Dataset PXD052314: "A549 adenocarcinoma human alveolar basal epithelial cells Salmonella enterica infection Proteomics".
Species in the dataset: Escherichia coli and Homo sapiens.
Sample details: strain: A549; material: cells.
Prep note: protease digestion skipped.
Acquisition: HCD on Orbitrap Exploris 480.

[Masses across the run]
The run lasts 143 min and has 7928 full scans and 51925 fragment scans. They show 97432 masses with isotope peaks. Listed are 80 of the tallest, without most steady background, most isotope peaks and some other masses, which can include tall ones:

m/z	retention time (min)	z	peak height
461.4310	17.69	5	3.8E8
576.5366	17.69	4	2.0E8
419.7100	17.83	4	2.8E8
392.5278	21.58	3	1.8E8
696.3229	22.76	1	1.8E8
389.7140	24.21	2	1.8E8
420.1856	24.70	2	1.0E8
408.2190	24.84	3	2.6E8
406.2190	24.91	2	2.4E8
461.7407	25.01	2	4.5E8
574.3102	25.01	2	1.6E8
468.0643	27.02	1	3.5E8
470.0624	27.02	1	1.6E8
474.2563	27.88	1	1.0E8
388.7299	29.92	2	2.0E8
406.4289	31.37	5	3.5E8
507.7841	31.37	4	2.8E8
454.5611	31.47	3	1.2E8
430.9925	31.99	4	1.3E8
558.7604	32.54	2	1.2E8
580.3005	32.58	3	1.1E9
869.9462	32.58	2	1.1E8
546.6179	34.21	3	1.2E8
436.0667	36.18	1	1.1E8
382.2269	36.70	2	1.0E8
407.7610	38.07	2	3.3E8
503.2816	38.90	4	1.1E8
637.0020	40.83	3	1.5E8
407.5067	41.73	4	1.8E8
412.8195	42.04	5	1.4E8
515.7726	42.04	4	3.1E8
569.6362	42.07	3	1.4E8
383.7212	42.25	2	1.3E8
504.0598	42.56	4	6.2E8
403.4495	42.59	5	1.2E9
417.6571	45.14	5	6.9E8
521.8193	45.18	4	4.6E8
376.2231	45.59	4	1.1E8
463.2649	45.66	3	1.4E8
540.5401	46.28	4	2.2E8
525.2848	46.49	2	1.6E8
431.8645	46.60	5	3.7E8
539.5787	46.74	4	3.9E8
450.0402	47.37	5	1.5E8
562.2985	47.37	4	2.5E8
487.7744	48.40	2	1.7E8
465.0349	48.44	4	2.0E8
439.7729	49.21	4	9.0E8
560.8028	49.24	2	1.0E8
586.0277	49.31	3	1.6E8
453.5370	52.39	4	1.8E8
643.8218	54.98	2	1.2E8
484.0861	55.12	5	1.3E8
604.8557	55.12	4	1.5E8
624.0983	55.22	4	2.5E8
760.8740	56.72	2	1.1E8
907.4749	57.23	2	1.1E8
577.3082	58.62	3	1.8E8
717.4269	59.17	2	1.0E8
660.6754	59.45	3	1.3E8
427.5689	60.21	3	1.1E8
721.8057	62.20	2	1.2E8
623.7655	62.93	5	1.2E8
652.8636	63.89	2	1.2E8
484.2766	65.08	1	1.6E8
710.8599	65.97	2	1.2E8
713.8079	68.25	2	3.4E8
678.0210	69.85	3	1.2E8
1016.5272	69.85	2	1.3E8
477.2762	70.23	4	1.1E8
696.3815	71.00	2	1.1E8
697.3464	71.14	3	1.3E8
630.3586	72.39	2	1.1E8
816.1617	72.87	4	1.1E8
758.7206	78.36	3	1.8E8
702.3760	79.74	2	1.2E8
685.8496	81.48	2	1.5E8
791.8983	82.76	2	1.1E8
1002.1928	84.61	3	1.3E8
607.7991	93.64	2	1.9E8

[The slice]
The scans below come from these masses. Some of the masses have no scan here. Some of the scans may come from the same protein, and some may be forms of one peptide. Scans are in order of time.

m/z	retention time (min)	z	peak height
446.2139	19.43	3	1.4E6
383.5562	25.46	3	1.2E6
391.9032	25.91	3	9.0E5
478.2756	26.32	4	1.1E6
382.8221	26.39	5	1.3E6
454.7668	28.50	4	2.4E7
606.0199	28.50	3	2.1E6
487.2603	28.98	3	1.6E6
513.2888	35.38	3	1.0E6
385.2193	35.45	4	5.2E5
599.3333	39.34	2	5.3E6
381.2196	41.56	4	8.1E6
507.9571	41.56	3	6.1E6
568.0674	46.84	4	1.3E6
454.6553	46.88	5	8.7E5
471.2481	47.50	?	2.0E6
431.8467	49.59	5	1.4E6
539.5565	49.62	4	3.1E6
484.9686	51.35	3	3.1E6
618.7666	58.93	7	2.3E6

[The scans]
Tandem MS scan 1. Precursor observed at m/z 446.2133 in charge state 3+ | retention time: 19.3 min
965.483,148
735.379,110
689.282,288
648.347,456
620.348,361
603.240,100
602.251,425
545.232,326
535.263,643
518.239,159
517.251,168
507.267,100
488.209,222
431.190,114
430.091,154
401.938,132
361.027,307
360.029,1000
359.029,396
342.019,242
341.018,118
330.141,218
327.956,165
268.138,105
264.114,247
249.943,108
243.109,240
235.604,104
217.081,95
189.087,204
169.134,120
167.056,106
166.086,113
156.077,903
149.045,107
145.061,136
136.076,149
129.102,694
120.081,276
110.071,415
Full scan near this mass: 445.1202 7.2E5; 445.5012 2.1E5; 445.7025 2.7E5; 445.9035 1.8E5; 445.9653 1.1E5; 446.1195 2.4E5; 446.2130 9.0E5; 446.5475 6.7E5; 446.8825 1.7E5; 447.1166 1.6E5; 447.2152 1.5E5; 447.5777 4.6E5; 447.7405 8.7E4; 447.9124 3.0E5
Candidates, best first: {"QRYSLSGGGTSSH": 0.99}
From: Serine/threonine-protein kinase 24 (STK24, Q9Y6E0)
Marked peaks: 156.08 y1 +H, 243.11 y2 +S, 330.14 y3 +S, 431.19 y4 +T, 488.21 y5 +G, 545.23 y6 +G, 602.25 y7 +G, 689.28 y8 +S, 535.26 b4, 268.14 b4++, 648.35 b5 +L, 735.38 b6 +S, 235.60 y5-H2O++, 264.11 y6-H2O++, 517.25 b4-H2O, 518.24 b4-NH3, 507.27 a4, 620.35 a5, 145.06 int SG, 189.09 int TS, 110.07 H immonium, 136.08 Y immonium

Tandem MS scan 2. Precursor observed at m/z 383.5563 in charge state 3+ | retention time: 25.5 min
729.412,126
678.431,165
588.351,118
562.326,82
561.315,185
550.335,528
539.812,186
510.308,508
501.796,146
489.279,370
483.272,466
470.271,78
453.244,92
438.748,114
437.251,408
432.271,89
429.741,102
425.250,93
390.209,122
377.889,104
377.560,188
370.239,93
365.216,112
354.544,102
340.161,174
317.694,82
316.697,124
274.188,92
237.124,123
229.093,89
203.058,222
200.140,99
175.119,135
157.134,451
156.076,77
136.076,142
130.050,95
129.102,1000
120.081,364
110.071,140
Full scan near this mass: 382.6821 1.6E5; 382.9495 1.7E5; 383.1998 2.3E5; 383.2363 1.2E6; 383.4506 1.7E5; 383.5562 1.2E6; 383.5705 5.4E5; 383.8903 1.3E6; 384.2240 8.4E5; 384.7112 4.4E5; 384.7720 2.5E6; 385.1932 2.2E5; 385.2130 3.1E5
Candidates, best first: {"(+42.01)-SFRKVVRQS": 0.99}
From: Coronin-1B (CORO1B, Q9BR76)
Marked peaks: 390.21 y3 +RQS, 489.28 y4 +V, 588.35 y5 +V, 510.31 y8++ +FRK, 130.05 b1 +(+42.01)-S, 561.32 b4 +FRK, 501.80 y8-NH3++, 432.27 int FRK, 120.08 F immonium

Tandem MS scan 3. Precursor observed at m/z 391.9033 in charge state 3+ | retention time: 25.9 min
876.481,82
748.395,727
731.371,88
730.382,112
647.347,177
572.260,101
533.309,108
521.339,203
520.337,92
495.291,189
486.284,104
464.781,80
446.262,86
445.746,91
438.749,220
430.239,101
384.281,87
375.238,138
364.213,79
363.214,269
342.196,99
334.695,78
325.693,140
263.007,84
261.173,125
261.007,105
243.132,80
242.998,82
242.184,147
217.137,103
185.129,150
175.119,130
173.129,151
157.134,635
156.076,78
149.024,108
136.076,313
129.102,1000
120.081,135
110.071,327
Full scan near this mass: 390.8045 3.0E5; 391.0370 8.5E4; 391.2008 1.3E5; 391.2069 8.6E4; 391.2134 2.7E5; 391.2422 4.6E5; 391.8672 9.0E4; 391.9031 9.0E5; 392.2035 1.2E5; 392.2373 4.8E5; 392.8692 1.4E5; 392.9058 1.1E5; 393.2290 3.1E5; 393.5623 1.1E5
Candidates, best first: {"ALLKTNSAVRT": 0.99}
From: Eukaryotic translation initiation factor 3 subunit I (EIF3I, Q13347)
Marked peaks: 375.24 y3 +VRT, 533.31 y5 +SA, 647.35 y6 +N, 748.40 y7 +T, 438.75 y8++ +K, 495.29 y9++ +L, 185.13 b2 +AL, 730.38 y7-H2O, 731.37 y7-NH3, 430.24 y8-NH3++, 486.28 y9-H2O++, 157.13 a2

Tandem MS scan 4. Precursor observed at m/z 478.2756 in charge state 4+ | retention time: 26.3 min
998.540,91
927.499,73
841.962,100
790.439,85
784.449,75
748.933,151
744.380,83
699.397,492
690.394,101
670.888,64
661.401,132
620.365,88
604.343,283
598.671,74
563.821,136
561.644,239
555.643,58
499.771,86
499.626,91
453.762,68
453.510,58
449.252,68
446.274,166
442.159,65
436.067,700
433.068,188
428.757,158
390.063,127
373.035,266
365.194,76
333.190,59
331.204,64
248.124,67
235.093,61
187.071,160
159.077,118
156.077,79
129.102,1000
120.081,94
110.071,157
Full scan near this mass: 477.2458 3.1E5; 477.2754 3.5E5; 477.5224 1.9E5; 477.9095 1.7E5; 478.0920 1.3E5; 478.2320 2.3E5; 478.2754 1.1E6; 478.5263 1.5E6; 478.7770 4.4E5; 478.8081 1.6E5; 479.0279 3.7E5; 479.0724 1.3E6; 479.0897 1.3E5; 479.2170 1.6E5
Candidates, best first: {"VKDAVGTLKAHESKLARS": 0.99}
From: Lysine-specific demethylase 3B (KDM3B, Q7LBC6)
Marked peaks: 333.19 y3 +ARS, 446.27 y4 +L, 661.40 y6 +SK, 331.20 y6++, 790.44 y7 +E, 927.50 y8 +H, 998.54 y9 +A, 499.77 y9++, 563.82 y10++ +K, 620.37 y11++ +L, 670.89 y12++ +T, 699.40 y13++ +G, 748.93 y14++ +V, 499.63 y14+++, 841.96 y16++ +DA, 561.64 y16+++, 604.34 y17+++ +K, 453.51 y17++++, 784.45 b8, 690.39 y13-H2O++, 159.08 int GT, 187.07 int DA, 110.07 H immonium, 453.76 y17++++ isotope

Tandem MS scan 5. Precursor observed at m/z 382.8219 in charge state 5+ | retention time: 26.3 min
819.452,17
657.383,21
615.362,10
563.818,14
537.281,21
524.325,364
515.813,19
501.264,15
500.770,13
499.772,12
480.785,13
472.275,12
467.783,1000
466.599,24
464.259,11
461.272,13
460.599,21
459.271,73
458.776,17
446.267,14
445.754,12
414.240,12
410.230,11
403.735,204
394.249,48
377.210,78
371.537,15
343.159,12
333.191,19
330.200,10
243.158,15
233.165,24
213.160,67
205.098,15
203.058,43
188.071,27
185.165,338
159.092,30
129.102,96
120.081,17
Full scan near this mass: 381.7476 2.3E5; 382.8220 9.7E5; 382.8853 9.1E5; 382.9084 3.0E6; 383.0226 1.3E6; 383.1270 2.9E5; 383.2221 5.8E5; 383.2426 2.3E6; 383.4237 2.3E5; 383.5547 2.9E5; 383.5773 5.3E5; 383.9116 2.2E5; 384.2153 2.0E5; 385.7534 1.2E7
Same neutral mass as scan 4, at another charge and at about the same time. The peaks in common include that scan's y3, y4, y9++ and y10++.
Candidates, best first: {"VKDAVGTLKAHESKLARS": 0.90}
From: Lysine-specific demethylase 3B (KDM3B, Q7LBC6)
Marked peaks: 333.19 y3 +ARS, 446.27 y4 +L, 464.26 y8++, 499.77 y9++ +A, 563.82 y10++ +K, 466.60 y13+++ +GTL, 414.24 b4

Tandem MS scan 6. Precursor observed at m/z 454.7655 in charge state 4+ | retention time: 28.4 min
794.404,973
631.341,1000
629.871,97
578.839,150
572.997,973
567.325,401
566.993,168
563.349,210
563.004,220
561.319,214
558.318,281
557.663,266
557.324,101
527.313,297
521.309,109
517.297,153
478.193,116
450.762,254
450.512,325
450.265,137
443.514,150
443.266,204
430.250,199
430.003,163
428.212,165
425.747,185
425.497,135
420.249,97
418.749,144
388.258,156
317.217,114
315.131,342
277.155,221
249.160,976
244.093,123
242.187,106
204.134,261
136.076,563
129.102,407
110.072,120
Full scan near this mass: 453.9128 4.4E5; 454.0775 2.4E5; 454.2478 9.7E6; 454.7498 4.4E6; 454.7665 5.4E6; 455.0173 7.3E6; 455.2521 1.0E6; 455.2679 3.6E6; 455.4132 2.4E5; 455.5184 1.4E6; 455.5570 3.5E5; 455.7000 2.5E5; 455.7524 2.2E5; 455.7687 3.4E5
Candidates, best first: {"(+42.01)-SFRKVVRQSKFRHV": 0.90}
From: Coronin-1B (CORO1B, Q9BR76)
Marked peaks: 558.32 y4, 578.84 y9++, 563.00 y13+++, 561.32 b4, 629.87 b10++, 420.25 b10+++, 521.31 b12+++ +FR, 566.99 b13+++ +H, 450.27 p-H2O++++, 450.51 p-NH3++++, 110.07 H immonium, 450.76 p-NH3++++ isotope

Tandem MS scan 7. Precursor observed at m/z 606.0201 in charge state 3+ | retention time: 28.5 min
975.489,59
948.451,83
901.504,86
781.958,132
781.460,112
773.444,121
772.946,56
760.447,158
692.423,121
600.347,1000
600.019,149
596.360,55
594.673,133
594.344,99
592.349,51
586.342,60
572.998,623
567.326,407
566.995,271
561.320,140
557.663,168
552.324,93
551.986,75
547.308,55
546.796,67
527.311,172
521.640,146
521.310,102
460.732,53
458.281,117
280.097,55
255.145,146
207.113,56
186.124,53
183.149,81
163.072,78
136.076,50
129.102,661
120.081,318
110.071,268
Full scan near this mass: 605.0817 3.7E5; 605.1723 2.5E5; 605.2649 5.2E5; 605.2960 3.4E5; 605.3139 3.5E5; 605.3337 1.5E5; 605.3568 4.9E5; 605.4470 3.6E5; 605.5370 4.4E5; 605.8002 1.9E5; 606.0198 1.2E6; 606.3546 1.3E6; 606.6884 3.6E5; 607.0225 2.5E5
Candidates, best first: {"(+42.01)-SFRKVVRQSKFRHV": 0.90}
From: Coronin-1B (CORO1B, Q9BR76)
Marked peaks: 255.15 y2 +HV, 773.44 y6, 901.50 y7 +Q, 692.42 y11++, 561.32 b4, 458.28 b7++ +VVR, 781.46 b12++, 772.95 b12-NH3++, 600.02 p-H2O+++, 600.35 p-NH3+++, 110.07 H immonium, 120.08 F immonium, 781.96 b12++ isotope

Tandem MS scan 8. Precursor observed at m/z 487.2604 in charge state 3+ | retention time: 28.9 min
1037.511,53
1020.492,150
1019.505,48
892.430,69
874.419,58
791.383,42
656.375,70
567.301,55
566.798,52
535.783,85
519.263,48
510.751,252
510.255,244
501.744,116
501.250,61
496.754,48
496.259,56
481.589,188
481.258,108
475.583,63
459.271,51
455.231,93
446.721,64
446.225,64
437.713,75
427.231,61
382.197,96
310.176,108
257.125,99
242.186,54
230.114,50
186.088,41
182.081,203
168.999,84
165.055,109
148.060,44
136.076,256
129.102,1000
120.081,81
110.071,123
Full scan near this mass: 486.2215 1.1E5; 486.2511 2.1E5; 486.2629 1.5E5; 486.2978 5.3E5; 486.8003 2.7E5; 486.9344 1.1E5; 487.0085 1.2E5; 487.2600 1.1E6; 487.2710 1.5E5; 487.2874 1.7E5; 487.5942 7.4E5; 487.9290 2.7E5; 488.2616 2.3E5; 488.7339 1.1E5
Candidates, best first: {"QGHERSITQIKY": 0.90}
From: Eukaryotic translation initiation factor 3 subunit I (EIF3I, Q13347)
Marked peaks: 182.08 y1 +Y, 310.18 y2 +K, 186.09 b2 +QG, 455.23 b8++, 1037.51 b9 +Q, 519.26 b9++, 791.38 b7-NH3, 892.43 b8-NH3, 446.23 b8-H2O++, 446.72 b8-NH3++, 1019.51 b9-H2O, 1020.49 b9-NH3, 510.26 b9-H2O++, 510.75 b9-NH3++, 566.80 b10-H2O++, 481.26 p-H2O+++, 481.59 p-NH3+++, 230.11 int TQ, 242.19 int IK, 110.07 H immonium, 136.08 Y immonium, 567.30 b10-H2O++ isotope

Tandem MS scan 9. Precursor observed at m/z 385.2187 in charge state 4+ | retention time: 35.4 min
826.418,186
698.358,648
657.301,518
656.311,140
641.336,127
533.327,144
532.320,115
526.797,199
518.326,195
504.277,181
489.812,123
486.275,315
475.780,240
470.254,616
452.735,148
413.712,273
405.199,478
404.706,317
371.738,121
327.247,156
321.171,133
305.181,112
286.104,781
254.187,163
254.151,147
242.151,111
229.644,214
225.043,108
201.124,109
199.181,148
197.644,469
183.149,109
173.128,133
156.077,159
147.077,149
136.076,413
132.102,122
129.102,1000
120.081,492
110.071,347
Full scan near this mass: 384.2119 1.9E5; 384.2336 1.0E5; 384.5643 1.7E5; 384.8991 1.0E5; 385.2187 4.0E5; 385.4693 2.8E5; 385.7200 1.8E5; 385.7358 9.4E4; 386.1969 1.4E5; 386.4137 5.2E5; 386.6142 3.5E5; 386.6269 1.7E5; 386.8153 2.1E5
Candidates, best first: {"M(+15.99)KPILLQGHERSI": 0.99}
From: Eukaryotic translation initiation factor 3 subunit I (EIF3I, Q13347)
Marked peaks: 132.10 y1 +I, 504.28 y4 +ERS, 641.34 y5 +H, 321.17 y5++, 698.36 y6 +G, 826.42 y7 +Q, 413.71 y7++, 470.25 y8++ +L, 526.80 y9++ +L, 486.28 b4, 201.12 y2-H2O, 404.71 y7-H2O++, 405.20 y7-NH3++, 110.07 H immonium

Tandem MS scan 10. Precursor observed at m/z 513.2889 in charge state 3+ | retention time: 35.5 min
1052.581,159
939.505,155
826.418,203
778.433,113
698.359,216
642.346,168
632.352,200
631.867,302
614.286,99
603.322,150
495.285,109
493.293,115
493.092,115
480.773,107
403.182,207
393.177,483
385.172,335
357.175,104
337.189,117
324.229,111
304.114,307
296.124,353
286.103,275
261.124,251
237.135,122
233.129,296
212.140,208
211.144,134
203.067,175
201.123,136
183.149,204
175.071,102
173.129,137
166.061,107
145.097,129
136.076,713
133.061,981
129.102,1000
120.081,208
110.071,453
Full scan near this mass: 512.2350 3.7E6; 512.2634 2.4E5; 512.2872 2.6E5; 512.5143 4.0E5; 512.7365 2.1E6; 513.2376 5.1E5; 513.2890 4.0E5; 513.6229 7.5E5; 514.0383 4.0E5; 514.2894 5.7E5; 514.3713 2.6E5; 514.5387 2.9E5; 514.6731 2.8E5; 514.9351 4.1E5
Candidates, best first: {"M(+15.99)KPILLQGHERSI": 0.90}
From: Eukaryotic translation initiation factor 3 subunit I (EIF3I, Q13347)
Marked peaks: 698.36 y6, 826.42 y7 +Q, 939.51 y8 +L, 1052.58 y9 +L, 631.87 y11++ +PI, 201.12 y2-H2O, 212.14 b2-CH4SO, 110.07 H immonium

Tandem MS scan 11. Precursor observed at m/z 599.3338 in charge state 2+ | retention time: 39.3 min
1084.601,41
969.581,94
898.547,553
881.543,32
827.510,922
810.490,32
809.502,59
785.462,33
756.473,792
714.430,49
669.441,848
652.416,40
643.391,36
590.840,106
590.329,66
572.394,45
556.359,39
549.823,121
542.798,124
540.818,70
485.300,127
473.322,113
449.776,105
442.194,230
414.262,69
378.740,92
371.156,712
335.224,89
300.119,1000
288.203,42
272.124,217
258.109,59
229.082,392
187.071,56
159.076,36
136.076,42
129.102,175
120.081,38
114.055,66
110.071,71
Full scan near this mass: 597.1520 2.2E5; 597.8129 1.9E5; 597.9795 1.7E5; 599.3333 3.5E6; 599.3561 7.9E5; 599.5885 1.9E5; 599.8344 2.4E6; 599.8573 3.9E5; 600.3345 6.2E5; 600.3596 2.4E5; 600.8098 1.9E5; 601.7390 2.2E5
Candidates, best first: {"(+42.01)-ADAAASPVGKRL": 0.99}
From: Lysine-specific demethylase 3B (KDM3B, Q7LBC6)
Marked peaks: 288.20 y2 +RL, 473.32 y4 +GK, 669.44 y6 +PV, 335.22 y6++, 756.47 y7 +S, 378.74 y7++, 827.51 y8 +A, 414.26 y8++, 898.55 y9 +A, 449.78 y9++, 969.58 y10 +A, 485.30 y10++, 114.06 b1 +(+42.01)-A, 229.08 b2 +D, 300.12 b3 +A, 371.16 b4 +A, 442.19 b5 +A, 652.42 y6-NH3, 809.50 y8-H2O, 810.49 y8-NH3, 272.12 a3, 590.33 p-H2O++, 159.08 int AS, 187.07 int DA, 258.11 int DAA

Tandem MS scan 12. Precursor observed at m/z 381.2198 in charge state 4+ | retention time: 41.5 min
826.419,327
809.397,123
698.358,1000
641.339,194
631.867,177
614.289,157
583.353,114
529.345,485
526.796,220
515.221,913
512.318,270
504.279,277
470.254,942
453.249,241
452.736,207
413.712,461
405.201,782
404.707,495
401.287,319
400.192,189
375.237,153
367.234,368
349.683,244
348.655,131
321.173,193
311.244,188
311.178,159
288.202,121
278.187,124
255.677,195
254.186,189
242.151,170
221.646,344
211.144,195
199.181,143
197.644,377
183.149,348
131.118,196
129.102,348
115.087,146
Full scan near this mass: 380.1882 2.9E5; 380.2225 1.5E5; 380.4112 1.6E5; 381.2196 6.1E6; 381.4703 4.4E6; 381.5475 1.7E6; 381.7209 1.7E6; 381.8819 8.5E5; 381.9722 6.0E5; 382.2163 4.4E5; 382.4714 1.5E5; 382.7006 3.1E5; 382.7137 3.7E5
Compared with scan 10, this peptide measures about 15.99 Da lighter. Shared peaks include scan 10's y6, y7 and y11++.
Candidates, best first: {"MKPILLQGHERSI": 0.99}
From: Eukaryotic translation initiation factor 3 subunit I (EIF3I, Q13347)
Marked peaks: 375.24 y3 +RSI, 504.28 y4 +E, 641.34 y5 +H, 321.17 y5++, 698.36 y6 +G, 349.68 y6++, 826.42 y7 +Q, 413.71 y7++, 470.25 y8++ +L, 526.80 y9++ +L, 631.87 y11++ +PI, 809.40 y7-NH3, 404.71 y7-H2O++, 405.20 y7-NH3++, 453.25 b4-NH3, 183.15 int PI-CO, 211.14 int PI, 242.15 int LQ

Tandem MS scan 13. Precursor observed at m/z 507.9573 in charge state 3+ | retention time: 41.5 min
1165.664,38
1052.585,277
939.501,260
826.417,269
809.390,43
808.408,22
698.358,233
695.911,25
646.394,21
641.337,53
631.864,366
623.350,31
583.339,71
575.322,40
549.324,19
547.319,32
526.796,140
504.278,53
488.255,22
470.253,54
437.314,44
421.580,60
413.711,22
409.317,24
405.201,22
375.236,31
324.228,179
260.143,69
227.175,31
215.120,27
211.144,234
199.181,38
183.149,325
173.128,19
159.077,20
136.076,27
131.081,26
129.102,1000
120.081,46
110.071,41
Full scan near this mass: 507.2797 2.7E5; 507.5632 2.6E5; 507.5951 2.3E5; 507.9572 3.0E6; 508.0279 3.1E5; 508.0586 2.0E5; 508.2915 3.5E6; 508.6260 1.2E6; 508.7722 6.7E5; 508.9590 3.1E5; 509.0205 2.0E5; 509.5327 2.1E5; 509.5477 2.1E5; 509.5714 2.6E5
Same neutral mass as scan 12, in a different charge state and at about the same time. Recurring here: scan 12's y4, y5, y6, y7, y7++, y8++, y9++ and y11++.
Candidates, best first: {"MKPILLQGHERSI": 0.99}
From: Eukaryotic translation initiation factor 3 subunit I (EIF3I, Q13347)
Marked peaks: 375.24 y3 +RSI, 504.28 y4 +E, 641.34 y5 +H, 698.36 y6 +G, 826.42 y7 +Q, 413.71 y7++, 939.50 y8 +L, 470.25 y8++, 1052.59 y9 +L, 526.80 y9++, 1165.66 y10 +I, 583.34 y10++, 631.86 y11++ +P, 421.58 y11+++, 695.91 y12++ +K, 260.14 b2 +MK, 808.41 y7-H2O, 809.39 y7-NH3, 405.20 y7-NH3++, 623.35 y11-NH3++, 183.15 int PI-CO, 199.18 int IL-CO, 211.14 int PI, 227.18 int IL, 324.23 int PIL, 437.31 int PILL, 110.07 H immonium

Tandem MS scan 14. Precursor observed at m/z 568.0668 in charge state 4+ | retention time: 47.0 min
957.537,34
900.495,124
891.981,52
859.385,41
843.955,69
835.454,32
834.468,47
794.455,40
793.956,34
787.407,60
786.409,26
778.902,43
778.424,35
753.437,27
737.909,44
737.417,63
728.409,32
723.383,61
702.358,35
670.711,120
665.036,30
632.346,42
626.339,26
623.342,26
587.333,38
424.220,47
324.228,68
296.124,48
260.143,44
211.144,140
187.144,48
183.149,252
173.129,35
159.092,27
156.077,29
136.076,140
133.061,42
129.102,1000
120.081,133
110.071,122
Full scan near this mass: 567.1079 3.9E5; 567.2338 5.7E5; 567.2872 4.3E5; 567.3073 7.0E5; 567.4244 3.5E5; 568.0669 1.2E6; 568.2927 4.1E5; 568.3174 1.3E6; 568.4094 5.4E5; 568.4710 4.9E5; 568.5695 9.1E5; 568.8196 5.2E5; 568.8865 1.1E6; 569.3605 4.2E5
Against scan 12, the neutral mass is about 747.39 Da heavier. Shifted by that mass, divided by the ion's charge: scan 12's y6++ to 723.38 (y12++ here), y7++ to 787.41 (y13++ here), y8++ to 843.96 (y14++ here), y9++ to 900.50 (y15++ here).
Candidates, best first: {"MKPILLQGHERSITQIKYN": 0.99}
From: Eukaryotic translation initiation factor 3 subunit I (EIF3I, Q13347)
Marked peaks: 133.06 y1 +N, 296.12 y2 +Y, 424.22 y3 +K, 626.34 y10++, 723.38 y12++ +GH, 787.41 y13++ +Q, 843.96 y14++ +L, 900.50 y15++ +L, 670.71 y17+++ +PI, 260.14 b2 +MK, 778.90 y13-NH3++, 891.98 y15-NH3++, 793.96 b14-H2O++, 324.23 int PIL, 110.07 H immonium, 136.08 Y immonium, 794.46 b14-H2O++ isotope

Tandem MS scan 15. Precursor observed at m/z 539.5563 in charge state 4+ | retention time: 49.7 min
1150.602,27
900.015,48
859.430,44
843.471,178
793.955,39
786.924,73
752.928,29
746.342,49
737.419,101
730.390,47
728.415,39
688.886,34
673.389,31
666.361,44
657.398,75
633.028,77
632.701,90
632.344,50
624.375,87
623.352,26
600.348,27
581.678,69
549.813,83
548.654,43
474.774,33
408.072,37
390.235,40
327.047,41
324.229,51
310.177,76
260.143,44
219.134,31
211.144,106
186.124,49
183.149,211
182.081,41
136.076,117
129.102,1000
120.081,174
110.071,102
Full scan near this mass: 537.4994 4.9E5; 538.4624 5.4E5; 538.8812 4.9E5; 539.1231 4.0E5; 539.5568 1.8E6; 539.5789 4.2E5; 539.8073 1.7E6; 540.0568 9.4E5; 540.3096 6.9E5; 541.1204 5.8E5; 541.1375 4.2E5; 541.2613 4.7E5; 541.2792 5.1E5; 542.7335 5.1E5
Against scan 14, this peptide measures about 114.04 Da lighter. Shared peaks include that scan's b2. Moved by the same mass, divided by the ion's charge: that scan's y2 to 182.08 (y1 here), y3 to 310.18 (y2 here), y12++ to 666.36 (y11++ here), y13++ to 730.39 (y12++ here), y14++ to 786.92 (y13++ here).
Candidates, best first: {"MKPILLQGHERSITQIKY": 0.90}
From: Eukaryotic translation initiation factor 3 subunit I (EIF3I, Q13347)
Marked peaks: 182.08 y1 +Y, 310.18 y2 +K, 666.36 y11++, 730.39 y12++ +Q, 786.92 y13++ +L, 843.47 y14++ +L, 900.02 y15++ +I, 600.35 y15+++, 632.70 y16+++ +P, 474.77 y16++++, 260.14 b2 +MK, 793.96 b14-H2O++, 324.23 int PIL, 110.07 H immonium, 136.08 Y immonium

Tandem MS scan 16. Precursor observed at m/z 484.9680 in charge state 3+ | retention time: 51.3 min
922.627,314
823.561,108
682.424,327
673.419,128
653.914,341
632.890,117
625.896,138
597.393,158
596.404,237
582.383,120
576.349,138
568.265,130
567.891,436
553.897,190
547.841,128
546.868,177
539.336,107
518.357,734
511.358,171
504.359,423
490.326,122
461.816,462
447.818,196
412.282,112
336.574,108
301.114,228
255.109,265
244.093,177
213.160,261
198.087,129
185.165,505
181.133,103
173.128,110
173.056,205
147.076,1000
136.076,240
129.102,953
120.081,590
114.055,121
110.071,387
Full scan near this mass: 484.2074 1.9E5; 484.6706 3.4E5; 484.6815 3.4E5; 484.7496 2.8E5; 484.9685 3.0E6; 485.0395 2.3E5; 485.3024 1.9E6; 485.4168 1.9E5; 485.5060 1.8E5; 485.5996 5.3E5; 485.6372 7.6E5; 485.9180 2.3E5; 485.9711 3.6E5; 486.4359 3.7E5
Candidates, best first: {"(+42.01)-AAIRKKLVIVGDGA": 0.99}
From: Transforming protein RhoA (RHOA, P61586) (or a close relative)
Marked peaks: 147.08 y2 +GA, 114.06 b1 +(+42.01)-A, 582.38 b5, 823.56 b7 +KL, 412.28 b7++, 922.63 b8 +V, 461.82 b8++, 518.36 b9++ +I, 567.89 b10++ +V, 596.40 b11++ +G, 653.91 b12++ +D, 682.42 b13++ +G, 244.09 y3-H2O, 301.11 y4-H2O, 625.90 y12-H2O++, 673.42 b13-H2O++, 173.06 int GD, 185.17 int LV-CO, 213.16 int LV

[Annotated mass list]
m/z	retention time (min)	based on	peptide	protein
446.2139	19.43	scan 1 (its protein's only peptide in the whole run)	QRYSLSGGGTSSH	STK24 (rests on one peptide)
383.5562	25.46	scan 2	(+42.01)-SFRKVVRQS	CORO1B
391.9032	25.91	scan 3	ALLKTNSAVRT	EIF3I
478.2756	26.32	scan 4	VKDAVGTLKAHESKLARS	KDM3B
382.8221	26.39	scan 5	VKDAVGTLKAHESKLARS	KDM3B
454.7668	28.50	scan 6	(+42.01)-SFRKVVRQSKFRHV	CORO1B
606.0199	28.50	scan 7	(+42.01)-SFRKVVRQSKFRHV	CORO1B
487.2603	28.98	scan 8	QGHERSITQIKY	EIF3I
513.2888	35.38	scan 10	M(+15.99)KPILLQGHERSI	EIF3I
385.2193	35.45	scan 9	M(+15.99)KPILLQGHERSI	EIF3I
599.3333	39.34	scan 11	(+42.01)-ADAAASPVGKRL	KDM3B
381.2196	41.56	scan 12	MKPILLQGHERSI	EIF3I
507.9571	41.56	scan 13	MKPILLQGHERSI	EIF3I
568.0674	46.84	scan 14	MKPILLQGHERSITQIKYN	EIF3I
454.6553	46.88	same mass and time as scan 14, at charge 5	MKPILLQGHERSITQIKYN	EIF3I
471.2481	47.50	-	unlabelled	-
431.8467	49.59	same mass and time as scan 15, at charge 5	MKPILLQGHERSITQIKY	EIF3I
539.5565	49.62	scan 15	MKPILLQGHERSITQIKY	EIF3I
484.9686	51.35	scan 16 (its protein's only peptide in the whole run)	(+42.01)-AAIRKKLVIVGDGA	RHOA (or a close relative) (rests on one peptide)
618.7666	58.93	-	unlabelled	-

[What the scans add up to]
- Scans 2, 6 and 7: 2 peptides of Coronin-1B (CORO1B, Q9BR76). These scans cover residues 2-15 of its 489 residues.
- Scans 3, 8, 9, 10, 12, 13, 14 and 15: 5 peptides of Eukaryotic translation initiation factor 3 subunit I (EIF3I, Q13347). These scans cover residues 1-19 and 88-98 of its 325 residues.
- Scans 4, 5 and 11: 2 peptides of Lysine-specific demethylase 3B (KDM3B, Q7LBC6). These scans cover residues 2-13 and 1744-1761 of its 1761 residues.